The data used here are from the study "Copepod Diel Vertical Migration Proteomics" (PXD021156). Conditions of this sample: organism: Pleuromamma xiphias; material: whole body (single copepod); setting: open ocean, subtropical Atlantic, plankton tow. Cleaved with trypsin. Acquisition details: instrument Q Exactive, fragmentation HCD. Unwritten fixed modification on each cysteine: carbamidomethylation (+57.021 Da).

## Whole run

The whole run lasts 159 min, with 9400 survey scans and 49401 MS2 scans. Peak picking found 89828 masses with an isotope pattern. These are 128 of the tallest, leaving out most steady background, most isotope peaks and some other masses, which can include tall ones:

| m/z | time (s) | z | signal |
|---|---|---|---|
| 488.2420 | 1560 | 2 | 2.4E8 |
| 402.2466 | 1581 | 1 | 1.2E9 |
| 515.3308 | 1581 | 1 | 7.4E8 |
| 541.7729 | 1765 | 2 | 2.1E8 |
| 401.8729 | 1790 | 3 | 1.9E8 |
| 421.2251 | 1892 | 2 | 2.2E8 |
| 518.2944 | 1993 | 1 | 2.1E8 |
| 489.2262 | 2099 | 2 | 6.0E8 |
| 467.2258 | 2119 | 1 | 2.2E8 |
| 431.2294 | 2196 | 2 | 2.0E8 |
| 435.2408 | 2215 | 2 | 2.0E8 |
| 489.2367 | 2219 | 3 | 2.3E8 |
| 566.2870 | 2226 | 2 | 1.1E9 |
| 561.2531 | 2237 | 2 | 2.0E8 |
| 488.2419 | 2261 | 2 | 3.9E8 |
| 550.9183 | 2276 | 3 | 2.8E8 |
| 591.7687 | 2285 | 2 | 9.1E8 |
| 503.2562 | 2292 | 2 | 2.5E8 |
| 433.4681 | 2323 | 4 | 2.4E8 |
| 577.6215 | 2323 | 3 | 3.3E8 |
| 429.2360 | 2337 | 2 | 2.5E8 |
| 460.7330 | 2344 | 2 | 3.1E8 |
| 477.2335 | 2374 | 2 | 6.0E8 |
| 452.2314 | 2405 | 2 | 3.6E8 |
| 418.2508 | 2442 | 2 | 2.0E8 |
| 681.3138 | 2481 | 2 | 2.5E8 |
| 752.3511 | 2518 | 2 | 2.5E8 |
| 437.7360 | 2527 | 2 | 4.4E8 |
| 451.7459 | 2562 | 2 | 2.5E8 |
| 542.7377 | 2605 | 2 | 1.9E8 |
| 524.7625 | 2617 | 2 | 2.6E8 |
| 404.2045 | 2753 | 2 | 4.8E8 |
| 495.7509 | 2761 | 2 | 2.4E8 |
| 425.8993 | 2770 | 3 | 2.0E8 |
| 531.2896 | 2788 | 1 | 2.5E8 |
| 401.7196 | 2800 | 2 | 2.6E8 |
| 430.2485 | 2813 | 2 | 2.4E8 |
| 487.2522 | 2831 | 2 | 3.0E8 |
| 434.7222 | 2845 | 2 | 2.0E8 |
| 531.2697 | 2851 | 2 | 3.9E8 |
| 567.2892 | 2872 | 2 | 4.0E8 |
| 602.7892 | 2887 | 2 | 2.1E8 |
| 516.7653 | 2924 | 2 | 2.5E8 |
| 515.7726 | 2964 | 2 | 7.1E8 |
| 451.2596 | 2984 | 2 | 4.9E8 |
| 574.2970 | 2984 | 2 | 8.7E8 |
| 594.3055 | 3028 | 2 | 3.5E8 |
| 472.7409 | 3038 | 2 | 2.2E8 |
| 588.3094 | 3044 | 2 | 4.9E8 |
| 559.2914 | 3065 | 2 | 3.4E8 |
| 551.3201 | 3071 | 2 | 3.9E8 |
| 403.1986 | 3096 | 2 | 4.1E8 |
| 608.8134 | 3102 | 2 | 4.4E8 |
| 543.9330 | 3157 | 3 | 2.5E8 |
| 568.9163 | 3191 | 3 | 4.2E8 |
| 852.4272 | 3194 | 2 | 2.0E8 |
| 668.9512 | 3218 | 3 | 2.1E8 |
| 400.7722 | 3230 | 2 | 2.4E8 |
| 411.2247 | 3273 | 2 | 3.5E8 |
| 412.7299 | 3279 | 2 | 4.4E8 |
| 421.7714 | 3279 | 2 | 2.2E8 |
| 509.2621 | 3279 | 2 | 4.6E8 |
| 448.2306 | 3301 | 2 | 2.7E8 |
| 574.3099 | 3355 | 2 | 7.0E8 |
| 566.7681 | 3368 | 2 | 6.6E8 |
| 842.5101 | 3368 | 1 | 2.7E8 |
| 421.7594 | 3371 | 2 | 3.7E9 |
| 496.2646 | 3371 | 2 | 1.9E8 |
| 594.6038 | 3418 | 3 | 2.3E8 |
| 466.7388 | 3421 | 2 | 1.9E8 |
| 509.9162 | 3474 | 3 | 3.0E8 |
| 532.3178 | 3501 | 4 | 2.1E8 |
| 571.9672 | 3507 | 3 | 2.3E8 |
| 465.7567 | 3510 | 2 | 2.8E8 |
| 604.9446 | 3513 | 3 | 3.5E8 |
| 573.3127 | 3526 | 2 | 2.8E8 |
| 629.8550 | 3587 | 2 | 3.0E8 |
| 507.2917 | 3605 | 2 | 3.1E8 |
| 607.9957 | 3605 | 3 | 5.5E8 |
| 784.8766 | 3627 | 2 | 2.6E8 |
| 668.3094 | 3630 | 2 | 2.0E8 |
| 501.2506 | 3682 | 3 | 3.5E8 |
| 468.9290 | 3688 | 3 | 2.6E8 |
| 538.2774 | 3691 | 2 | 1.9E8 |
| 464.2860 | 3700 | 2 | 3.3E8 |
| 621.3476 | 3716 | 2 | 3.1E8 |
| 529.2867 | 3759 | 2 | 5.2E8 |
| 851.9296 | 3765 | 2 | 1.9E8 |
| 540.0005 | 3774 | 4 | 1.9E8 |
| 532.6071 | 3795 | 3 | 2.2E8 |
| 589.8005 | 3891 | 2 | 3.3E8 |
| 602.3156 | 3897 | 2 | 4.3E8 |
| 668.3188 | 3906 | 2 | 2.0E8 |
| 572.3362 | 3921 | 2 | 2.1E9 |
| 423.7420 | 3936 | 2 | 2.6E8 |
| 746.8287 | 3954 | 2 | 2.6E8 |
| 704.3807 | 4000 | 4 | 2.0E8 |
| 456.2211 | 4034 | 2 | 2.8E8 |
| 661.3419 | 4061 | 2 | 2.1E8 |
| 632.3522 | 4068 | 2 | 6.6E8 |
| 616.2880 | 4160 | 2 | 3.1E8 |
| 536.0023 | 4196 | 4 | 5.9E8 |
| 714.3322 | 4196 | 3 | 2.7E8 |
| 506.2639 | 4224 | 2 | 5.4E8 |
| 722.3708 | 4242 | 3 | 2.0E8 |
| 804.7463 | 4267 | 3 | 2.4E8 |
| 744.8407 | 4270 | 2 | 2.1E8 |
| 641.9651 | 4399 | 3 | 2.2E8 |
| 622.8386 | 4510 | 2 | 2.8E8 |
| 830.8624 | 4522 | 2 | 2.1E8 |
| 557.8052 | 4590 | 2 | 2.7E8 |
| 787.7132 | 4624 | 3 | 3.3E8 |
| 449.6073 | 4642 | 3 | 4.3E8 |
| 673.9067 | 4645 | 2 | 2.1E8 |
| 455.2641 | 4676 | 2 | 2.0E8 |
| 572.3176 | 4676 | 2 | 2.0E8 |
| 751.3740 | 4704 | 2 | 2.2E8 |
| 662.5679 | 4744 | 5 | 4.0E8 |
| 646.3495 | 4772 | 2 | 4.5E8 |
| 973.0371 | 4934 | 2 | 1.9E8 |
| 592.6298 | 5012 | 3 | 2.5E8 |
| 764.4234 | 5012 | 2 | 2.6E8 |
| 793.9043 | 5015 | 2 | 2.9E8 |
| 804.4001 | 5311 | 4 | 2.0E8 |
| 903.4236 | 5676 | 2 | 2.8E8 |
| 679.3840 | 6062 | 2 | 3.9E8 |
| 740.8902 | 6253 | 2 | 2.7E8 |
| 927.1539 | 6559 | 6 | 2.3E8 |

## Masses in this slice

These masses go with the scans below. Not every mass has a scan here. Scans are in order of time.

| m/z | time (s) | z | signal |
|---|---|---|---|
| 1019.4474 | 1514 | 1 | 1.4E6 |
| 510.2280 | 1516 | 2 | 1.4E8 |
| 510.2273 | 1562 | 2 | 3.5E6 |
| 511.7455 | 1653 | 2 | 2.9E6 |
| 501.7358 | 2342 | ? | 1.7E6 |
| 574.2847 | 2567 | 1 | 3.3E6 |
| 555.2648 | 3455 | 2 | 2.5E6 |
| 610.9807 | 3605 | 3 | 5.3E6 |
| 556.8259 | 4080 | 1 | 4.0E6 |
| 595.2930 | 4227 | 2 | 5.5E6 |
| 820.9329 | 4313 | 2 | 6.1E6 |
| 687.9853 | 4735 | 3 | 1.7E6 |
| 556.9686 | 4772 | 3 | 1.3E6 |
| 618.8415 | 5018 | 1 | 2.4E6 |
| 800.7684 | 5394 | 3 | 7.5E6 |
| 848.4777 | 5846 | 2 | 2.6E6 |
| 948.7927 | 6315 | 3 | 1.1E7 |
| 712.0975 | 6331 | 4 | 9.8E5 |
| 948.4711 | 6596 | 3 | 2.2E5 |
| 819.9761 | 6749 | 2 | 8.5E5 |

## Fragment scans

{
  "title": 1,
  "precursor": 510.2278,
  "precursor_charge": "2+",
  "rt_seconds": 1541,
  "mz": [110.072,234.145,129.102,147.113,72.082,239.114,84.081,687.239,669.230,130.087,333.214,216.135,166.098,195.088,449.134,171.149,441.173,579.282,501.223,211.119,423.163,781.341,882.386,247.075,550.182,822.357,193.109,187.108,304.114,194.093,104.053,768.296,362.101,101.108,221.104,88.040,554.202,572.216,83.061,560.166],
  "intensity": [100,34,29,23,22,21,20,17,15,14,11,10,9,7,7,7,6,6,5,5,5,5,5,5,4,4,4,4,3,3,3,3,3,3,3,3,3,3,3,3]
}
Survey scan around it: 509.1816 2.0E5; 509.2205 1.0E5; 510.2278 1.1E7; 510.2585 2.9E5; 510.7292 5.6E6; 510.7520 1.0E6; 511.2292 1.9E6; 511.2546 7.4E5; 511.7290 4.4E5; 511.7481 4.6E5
Possible identities:
1. HTSDMDVSK (prob. 99%)
Assignments: 72.082 -> Imm-V; 84.081 -> Imm-K-NH3; 88.040 -> Imm-D; 101.108 -> Imm-K; 104.053 -> Imm-M; 110.072 -> Imm-H; 129.102 -> y1-H2O; 130.087 -> y1-NH3; 147.113 -> y1; 187.108 -> int. VS; 211.119 -> a2; 216.135 -> y2-H2O; 221.104 -> b2-H2O; 234.145 -> y2; 239.114 -> b2; 247.075 -> int. DM; 304.114 -> int. TSD; 333.214 -> y3; 362.101 -> int. DMD; 423.163 -> b4-H2O; 441.173 -> b4; 449.134 -> int. SDMD; 501.223 -> precursor-H2O++; 554.202 -> b5-H2O; 572.216 -> b5; 579.282 -> y5; 669.230 -> b6-H2O; 687.239 -> b6; 768.296 -> b7-H2O; 781.341 -> y7; 882.386 -> y8

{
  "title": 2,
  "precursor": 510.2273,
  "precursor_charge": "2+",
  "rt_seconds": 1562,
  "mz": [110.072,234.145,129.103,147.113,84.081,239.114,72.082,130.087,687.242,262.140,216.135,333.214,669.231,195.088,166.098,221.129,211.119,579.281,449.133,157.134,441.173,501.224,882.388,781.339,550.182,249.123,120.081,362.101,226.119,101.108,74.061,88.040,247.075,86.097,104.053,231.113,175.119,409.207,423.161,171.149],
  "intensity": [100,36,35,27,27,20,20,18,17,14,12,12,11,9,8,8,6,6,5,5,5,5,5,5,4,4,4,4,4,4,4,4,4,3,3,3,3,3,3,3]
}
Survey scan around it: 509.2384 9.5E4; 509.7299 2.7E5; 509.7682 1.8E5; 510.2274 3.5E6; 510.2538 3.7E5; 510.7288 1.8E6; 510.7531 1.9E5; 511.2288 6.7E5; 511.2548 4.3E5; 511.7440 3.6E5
Same precursor as scan 1 and at about the same time. Recurring here: scan 1's b4, b6, y1, y2, y3, y5, y7 and y8.
Possible identities:
1. HTSDMDVSK (prob. 99%)
Assignments: 72.082 -> Imm-V; 74.061 -> Imm-T; 84.081 -> Imm-K-NH3; 88.040 -> Imm-D; 101.108 -> Imm-K; 104.053 -> Imm-M; 110.072 -> Imm-H; 129.103 -> y1-H2O; 130.087 -> y1-NH3; 147.113 -> y1; 211.119 -> a2; 216.135 -> y2-H2O; 234.145 -> y2; 239.114 -> b2; 247.075 -> int. DM; 333.214 -> y3; 362.101 -> int. DMD; 423.161 -> b4-H2O; 441.173 -> b4; 449.133 -> int. SDMD; 501.224 -> precursor-H2O++; 579.281 -> y5; 669.231 -> b6-H2O; 687.242 -> b6; 781.339 -> y7; 882.388 -> y8

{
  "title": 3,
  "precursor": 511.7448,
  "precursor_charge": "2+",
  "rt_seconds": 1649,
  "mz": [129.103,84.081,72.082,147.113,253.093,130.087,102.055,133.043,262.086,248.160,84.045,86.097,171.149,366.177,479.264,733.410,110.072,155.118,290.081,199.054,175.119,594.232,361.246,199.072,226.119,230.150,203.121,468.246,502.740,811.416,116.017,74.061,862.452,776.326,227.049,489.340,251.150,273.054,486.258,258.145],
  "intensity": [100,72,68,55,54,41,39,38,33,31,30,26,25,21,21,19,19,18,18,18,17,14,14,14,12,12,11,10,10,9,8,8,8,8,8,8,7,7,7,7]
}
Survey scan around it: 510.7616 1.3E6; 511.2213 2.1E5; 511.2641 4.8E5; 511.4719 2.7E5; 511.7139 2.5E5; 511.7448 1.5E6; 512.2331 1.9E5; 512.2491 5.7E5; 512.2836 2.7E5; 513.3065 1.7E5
Possible identities:
1. CEEDKITK (prob. 99%)
Assignments: 74.061 -> Imm-T; 84.045 -> Imm-E-H2O; 84.081 -> Imm-K-NH3; 86.097 -> Imm-L/I; 102.055 -> Imm-E; 129.103 -> y1-H2O; 130.087 -> y1-NH3; 133.043 -> a1; 147.113 -> y1; 230.150 -> y2-H2O; 248.160 -> y2; 262.086 -> a2; 290.081 -> b2; 361.246 -> y3; 486.258 -> int. EDKI; 489.340 -> y4; 502.740 -> precursor-H2O++; 733.410 -> y6; 862.452 -> y7

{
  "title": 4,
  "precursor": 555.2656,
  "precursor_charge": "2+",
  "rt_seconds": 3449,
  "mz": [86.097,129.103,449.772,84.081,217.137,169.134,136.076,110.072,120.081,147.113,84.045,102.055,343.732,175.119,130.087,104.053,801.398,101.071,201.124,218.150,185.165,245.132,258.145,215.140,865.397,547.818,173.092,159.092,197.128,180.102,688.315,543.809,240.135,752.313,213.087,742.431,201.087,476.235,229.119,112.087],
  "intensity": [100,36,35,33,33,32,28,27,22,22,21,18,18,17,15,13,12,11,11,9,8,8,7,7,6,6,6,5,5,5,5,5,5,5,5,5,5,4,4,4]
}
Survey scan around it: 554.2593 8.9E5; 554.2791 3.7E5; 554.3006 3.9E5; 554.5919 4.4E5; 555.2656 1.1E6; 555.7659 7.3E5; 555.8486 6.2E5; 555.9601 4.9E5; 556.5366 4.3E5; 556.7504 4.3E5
Possible identities:
1. IMLM[+15.9949]EEEAK (prob. 99%)
Assignments: 84.045 -> Imm-E-H2O; 84.081 -> Imm-K-NH3; 86.097 -> Imm-L/I; 102.055 -> Imm-E; 104.053 -> Imm-M; 129.103 -> y1-H2O; 130.087 -> y1-NH3; 147.113 -> y1; 201.124 -> y2-NH3; 217.137 -> a2; 218.150 -> y2; 245.132 -> b2; 476.235 -> y4; 688.315 -> y6-CH4SO; 752.313 -> y6; 801.398 -> y7-CH4SO; 865.397 -> y7

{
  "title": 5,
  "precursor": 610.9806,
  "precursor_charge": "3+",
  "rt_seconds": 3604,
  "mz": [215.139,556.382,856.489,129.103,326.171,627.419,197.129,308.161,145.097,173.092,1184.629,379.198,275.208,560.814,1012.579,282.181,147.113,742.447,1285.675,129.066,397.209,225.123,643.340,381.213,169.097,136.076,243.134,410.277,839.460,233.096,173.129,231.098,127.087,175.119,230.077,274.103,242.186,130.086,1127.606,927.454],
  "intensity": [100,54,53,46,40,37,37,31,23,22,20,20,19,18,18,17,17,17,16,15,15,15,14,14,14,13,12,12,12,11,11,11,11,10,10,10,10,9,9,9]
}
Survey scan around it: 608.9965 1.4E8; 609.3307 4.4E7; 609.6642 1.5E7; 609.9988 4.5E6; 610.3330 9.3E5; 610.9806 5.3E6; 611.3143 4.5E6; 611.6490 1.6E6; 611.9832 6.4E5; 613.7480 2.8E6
Possible identities:
1. E[+14.0157]VTAMTGDGVNDAPALKK (prob. 90%)
Assignments: 129.103 -> y1-H2O; 130.086 -> y1-NH3; 145.097 -> int. TA-CO; 147.113 -> y1; 169.097 -> int. AP; 173.092 -> int. TA; 215.139 -> a2; 225.123 -> b2-H2O; 230.077 -> int. ND; 233.096 -> int. MT; 242.186 -> int. LK; 243.134 -> b2; 274.103 -> int. TGD; 275.208 -> y2; 282.181 -> int. PAL; 326.171 -> b3-H2O; 397.209 -> b4-H2O; 410.277 -> int. PALK; 556.382 -> y5; 627.419 -> y6; 643.340 -> y13++; 742.447 -> y7; 839.460 -> y8-NH3; 856.489 -> y8; 1012.579 -> y10; 1127.606 -> y11; 1184.629 -> y12; 1285.675 -> y13

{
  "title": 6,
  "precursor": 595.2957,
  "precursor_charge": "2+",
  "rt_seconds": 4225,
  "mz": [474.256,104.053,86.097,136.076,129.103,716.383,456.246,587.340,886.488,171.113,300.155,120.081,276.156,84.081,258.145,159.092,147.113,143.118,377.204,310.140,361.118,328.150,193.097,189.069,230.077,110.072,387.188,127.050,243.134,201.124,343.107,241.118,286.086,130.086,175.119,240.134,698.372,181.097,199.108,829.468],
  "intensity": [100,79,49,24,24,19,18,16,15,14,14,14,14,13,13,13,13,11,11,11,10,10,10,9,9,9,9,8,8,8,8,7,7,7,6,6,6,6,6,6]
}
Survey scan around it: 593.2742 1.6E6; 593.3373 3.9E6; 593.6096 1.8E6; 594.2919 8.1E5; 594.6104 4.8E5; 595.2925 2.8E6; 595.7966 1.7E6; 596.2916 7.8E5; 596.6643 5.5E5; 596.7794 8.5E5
Possible identities:
1. GDMGIEIPTEK (prob. 99%)
Assignments: 84.081 -> Imm-K-NH3; 86.097 -> Imm-L/I; 104.053 -> Imm-M; 129.103 -> y1-H2O; 130.086 -> y1-NH3; 143.118 -> int. GI-CO; 147.113 -> y1; 171.113 -> int. GI; 181.097 -> int. PT-H2O; 189.069 -> int. MG; 199.108 -> int. PT; 243.134 -> int. IE; 258.145 -> y2-H2O; 276.156 -> y2; 286.086 -> b3-H2O; 300.155 -> int. GIE; 310.140 -> int. PTE-H2O; 328.150 -> int. PTE; 343.107 -> b4-H2O; 361.118 -> b4; 377.204 -> y3; 456.246 -> y4-H2O; 474.256 -> y4; 587.340 -> y5; 698.372 -> y6-H2O; 716.383 -> y6; 829.468 -> y7; 886.488 -> y8

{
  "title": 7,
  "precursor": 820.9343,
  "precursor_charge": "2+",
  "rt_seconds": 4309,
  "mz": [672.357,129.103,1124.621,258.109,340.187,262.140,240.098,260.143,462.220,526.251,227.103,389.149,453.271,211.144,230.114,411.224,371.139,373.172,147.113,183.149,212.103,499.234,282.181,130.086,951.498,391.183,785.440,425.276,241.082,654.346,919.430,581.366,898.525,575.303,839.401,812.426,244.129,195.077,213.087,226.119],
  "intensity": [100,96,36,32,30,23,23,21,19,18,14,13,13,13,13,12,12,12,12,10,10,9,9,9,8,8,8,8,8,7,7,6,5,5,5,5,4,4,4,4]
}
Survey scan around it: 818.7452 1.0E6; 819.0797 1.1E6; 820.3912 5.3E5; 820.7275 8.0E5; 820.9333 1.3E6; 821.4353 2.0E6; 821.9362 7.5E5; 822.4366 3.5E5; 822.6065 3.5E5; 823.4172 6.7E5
Possible identities: unknown

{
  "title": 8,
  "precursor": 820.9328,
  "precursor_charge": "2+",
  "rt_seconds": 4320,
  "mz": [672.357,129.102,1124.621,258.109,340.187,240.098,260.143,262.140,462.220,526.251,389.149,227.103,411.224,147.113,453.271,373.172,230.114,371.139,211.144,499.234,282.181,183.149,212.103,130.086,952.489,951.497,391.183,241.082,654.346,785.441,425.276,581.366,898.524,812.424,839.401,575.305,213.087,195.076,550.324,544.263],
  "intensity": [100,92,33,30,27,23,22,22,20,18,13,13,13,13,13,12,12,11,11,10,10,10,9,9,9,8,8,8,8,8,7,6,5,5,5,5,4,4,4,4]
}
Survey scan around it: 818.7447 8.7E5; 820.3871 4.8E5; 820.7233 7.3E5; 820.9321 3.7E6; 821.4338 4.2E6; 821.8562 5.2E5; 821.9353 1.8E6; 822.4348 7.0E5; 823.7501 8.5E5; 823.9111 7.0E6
Possible identities: no reliable match

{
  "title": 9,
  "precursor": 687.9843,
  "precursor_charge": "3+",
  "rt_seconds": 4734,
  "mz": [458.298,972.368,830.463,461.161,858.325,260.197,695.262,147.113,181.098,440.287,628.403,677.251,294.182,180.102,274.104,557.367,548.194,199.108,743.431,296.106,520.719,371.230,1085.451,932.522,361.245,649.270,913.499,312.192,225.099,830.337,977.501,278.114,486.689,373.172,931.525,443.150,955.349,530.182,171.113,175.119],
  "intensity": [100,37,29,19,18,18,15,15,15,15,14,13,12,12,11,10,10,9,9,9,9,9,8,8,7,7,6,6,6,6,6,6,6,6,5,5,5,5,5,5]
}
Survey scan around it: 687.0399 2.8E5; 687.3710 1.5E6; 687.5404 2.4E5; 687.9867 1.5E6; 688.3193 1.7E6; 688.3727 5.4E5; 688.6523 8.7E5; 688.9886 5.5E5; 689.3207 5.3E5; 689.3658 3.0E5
Possible identities:
1. CYHSFYNLMSDAVPDLK isolated at M+2 (prob. 99%)
Assignments: 147.113 -> y1; 260.197 -> y2; 274.104 -> int. SDA; 296.106 -> a2; 373.172 -> int. SDAV; 443.150 -> b3-H2O; 461.161 -> b3; 486.689 -> b7++; 530.182 -> b4-H2O; 548.194 -> b4; 677.251 -> b5-H2O; 695.262 -> b5; 858.325 -> b6; 955.349 -> b7-NH3; 972.368 -> b7; 1085.451 -> b8

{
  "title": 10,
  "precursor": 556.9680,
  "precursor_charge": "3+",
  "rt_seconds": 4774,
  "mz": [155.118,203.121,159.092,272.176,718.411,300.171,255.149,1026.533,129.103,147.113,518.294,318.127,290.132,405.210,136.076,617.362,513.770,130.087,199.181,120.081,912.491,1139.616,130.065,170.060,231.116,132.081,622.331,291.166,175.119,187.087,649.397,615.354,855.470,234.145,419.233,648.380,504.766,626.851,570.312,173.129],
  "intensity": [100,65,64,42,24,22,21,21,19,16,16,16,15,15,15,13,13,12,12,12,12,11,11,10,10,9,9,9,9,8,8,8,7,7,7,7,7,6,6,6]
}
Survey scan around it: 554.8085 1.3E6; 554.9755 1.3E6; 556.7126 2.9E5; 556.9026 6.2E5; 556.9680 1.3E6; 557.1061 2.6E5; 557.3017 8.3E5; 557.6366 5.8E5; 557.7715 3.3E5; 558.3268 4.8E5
Possible identities:
1. VMWLLNGHTVINGSK (prob. 99%)
Assignments: 129.103 -> y1-H2O; 130.087 -> y1-NH3; 147.113 -> y1; 159.092 -> Imm-W; 203.121 -> a2; 231.116 -> b2; 234.145 -> y2; 272.176 -> int. WL-CO; 290.132 -> int. MW-CO; 291.166 -> y3; 300.171 -> int. WL; 318.127 -> int. MW; 405.210 -> y4; 419.233 -> y8-H2O++; 504.766 -> y10-H2O++; 513.770 -> y10++; 518.294 -> y5; 570.312 -> y11++; 617.362 -> y6; 626.851 -> y12++; 718.411 -> y7; 855.470 -> y8; 912.491 -> y9; 1026.533 -> y10; 1139.616 -> y11

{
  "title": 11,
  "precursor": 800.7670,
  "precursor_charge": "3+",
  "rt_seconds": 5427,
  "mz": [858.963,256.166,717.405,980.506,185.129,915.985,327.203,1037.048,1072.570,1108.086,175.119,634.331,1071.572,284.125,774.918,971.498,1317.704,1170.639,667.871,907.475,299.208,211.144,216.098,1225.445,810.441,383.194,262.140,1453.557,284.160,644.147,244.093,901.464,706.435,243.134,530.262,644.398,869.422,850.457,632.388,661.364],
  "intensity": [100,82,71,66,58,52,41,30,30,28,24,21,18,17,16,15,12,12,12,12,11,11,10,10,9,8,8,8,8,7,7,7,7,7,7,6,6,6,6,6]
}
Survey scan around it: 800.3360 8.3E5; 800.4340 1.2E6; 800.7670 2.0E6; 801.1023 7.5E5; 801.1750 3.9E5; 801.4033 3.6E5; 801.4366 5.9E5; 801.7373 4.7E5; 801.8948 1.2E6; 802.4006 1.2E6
Possible identities:
1. NIVQDLPPTPSKFHYIFNLR isolated at M+1 (prob. 60%)
2. none of these (prob. 40%)
Assignments: 175.119 -> y1; 299.208 -> a3; 327.203 -> b3; 383.194 -> int. PTPS; 810.441 -> y13++; 850.457 -> y14-NH3++; 858.963 -> y14++; 1037.048 -> y17++

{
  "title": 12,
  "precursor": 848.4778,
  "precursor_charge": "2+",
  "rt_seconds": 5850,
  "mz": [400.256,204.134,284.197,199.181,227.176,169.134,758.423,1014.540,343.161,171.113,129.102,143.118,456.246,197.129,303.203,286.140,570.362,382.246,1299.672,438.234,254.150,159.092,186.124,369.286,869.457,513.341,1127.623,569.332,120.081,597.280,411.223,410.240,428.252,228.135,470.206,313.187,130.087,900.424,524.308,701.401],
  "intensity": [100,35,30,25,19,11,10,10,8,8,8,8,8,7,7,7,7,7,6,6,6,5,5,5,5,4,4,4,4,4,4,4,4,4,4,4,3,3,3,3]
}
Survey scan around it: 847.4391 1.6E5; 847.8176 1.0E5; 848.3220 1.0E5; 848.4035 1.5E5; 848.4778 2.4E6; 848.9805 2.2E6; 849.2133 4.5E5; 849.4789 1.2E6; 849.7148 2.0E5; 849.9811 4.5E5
Possible identities: unknown

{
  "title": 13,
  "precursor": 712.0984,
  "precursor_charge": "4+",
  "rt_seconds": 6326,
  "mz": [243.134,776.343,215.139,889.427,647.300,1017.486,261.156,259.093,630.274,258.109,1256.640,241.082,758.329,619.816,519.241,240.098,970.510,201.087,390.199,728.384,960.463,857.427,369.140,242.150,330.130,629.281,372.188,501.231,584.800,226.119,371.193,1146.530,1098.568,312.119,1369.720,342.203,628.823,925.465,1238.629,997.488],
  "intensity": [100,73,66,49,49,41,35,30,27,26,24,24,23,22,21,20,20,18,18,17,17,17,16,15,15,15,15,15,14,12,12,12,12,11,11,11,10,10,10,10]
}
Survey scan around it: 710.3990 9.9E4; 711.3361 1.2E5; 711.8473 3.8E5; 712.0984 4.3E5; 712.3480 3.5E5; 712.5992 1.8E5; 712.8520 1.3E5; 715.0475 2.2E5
Possible identities:
1. LEVEKEELQAALEEAEAALEQEENK isolated at M+3 (prob. 70%)
2. LEVEKEELQ[+0.9840]AALEEAEAALEQEENK isolated at M+2 (prob. 15%)
Either deamidation, or the instrument picked a heavier isotope.
Assignments for the leading candidate: 201.087 -> int. EA; 215.139 -> a2; 240.098 -> int. EQ-H2O; 241.082 -> int. EE-H2O; 242.150 -> int. LQ; 243.134 -> b2; 258.109 -> int. EQ; 259.093 -> int. EE; 261.156 -> y2; 312.119 -> int. EEA-H2O; 330.130 -> int. EEA; 342.203 -> b3; 371.193 -> int. ELQ; 372.188 -> y3-H2O; 390.199 -> y3; 501.231 -> y4-H2O; 519.241 -> y4; 630.274 -> y5-NH3; 647.300 -> y5; 728.384 -> b6; 758.329 -> y6-H2O; 776.343 -> y6; 857.427 -> b7; 889.427 -> y7; 960.463 -> y8; 970.510 -> b8; 1098.568 -> b9

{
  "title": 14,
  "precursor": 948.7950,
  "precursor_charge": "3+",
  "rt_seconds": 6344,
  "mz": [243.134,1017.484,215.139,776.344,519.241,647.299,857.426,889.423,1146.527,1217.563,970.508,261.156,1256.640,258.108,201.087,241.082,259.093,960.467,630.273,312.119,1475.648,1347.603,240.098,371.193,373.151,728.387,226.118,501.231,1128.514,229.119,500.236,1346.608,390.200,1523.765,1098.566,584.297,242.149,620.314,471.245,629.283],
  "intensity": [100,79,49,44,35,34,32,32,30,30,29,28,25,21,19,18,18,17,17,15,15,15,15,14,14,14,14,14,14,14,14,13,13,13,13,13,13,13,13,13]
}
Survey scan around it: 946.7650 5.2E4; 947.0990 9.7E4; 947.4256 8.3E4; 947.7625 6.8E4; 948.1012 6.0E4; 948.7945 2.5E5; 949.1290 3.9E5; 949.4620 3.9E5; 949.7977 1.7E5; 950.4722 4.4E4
Possible identities:
1. LEVEKEELQAALEEAEAALEQEENK isolated at M+2 (prob. 75%)
2. LEVEKEELQ[+0.9840]AALEEAEAALEQEENK isolated at M+1 (prob. 15%)
Either deamidation, or the instrument picked a heavier isotope.
Assignments for the leading candidate: 201.087 -> int. EA; 215.139 -> a2; 229.119 -> int. EV; 240.098 -> int. EQ-H2O; 241.082 -> int. EE-H2O; 242.149 -> int. LQ; 243.134 -> b2; 258.108 -> int. EQ; 259.093 -> int. EE; 261.156 -> y2; 371.193 -> int. ELQ; 390.200 -> y3; 471.245 -> b4; 500.236 -> int. EELQ; 501.231 -> y4-H2O; 519.241 -> y4; 629.283 -> y5-H2O; 630.273 -> y5-NH3; 647.299 -> y5; 728.387 -> b6; 776.344 -> y6; 857.426 -> b7; 889.423 -> y7; 960.467 -> y8; 970.508 -> b8; 1098.566 -> b9

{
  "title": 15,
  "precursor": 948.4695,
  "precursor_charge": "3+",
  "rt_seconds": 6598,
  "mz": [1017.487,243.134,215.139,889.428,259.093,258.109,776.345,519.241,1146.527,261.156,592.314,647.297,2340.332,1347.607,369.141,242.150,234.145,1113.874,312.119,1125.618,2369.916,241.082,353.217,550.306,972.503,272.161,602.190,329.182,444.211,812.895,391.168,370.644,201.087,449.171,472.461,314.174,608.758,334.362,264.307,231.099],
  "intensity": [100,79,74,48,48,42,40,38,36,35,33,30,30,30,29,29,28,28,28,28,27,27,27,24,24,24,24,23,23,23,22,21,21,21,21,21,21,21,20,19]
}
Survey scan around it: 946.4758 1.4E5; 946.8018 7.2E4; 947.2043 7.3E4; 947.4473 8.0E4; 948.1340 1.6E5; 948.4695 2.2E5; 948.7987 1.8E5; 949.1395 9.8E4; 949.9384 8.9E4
Possible identities:
1. LEVEKEELQAALEEAEAALEQEENK isolated at M+1 (prob. 90%)
Assignments: 215.139 -> a2; 243.134 -> b2; 261.156 -> y2; 314.174 -> int. ALE; 519.241 -> y4; 647.297 -> y5; 776.345 -> y6; 889.428 -> y7

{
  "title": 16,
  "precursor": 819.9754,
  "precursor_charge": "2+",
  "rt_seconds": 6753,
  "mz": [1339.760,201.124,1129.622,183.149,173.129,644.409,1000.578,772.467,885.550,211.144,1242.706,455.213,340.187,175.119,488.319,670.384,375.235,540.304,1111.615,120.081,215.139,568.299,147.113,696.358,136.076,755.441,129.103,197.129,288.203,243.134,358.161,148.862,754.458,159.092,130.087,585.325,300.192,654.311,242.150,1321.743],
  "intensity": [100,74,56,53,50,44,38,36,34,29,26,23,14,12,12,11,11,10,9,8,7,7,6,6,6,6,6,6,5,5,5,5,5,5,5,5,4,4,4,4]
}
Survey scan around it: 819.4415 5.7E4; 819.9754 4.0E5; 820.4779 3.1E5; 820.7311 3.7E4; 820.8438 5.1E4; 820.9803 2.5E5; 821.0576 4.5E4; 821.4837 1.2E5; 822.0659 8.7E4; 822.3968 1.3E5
Possible identities:
1. SLVPLEDLQGVLSLR (prob. 99%)
Assignments: 173.129 -> a2; 175.119 -> y1; 183.149 -> int. PL-CO; 197.129 -> int. VP; 201.124 -> b2; 211.144 -> int. PL; 215.139 -> int. LE-CO; 242.150 -> int. LQ; 243.134 -> int. LE; 288.203 -> y2; 300.192 -> b3; 340.187 -> int. PLE; 358.161 -> int. LED; 375.235 -> y3; 455.213 -> int. PLED; 488.319 -> y4; 568.299 -> int. PLEDL; 644.409 -> y6; 670.384 -> y12++; 696.358 -> int. PLEDLQ; 754.458 -> y7-H2O; 755.441 -> y7-NH3; 772.467 -> y7; 885.550 -> y8; 1000.578 -> y9; 1111.615 -> y10-H2O; 1129.622 -> y10; 1242.706 -> y11; 1321.743 -> y12-H2O; 1339.760 -> y12

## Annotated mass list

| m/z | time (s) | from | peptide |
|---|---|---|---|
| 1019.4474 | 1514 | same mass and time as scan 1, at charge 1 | HTSDMDVSK |
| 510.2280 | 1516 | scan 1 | HTSDMDVSK |
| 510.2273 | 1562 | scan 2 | HTSDMDVSK |
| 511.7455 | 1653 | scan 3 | CEEDKITK |
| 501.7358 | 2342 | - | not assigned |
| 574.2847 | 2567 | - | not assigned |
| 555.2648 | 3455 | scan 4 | IMLM[+15.9949]EEEAK |
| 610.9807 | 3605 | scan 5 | E[+14.0157]VTAMTGDGVNDAPALKK |
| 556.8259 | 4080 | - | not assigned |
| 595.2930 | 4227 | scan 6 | GDMGIEIPTEK |
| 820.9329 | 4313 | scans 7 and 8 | not assigned |
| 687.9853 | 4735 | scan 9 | CYHSFYNLMSDAVPDLK isolated at M+2 |
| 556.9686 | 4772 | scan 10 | VMWLLNGHTVINGSK |
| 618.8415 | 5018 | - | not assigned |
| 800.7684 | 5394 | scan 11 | NIVQDLPPTPSKFHYIFNLR isolated at M+1 (uncertain) |
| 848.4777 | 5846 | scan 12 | not assigned |
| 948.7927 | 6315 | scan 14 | LEVEKEELQAALEEAEAALEQEENK isolated at M+2 (uncertain) |
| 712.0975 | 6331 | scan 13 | LEVEKEELQAALEEAEAALEQEENK isolated at M+3 (uncertain) |
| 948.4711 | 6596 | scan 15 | LEVEKEELQAALEEAEAALEQEENK isolated at M+1 |
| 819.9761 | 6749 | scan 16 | SLVPLEDLQGVLSLR |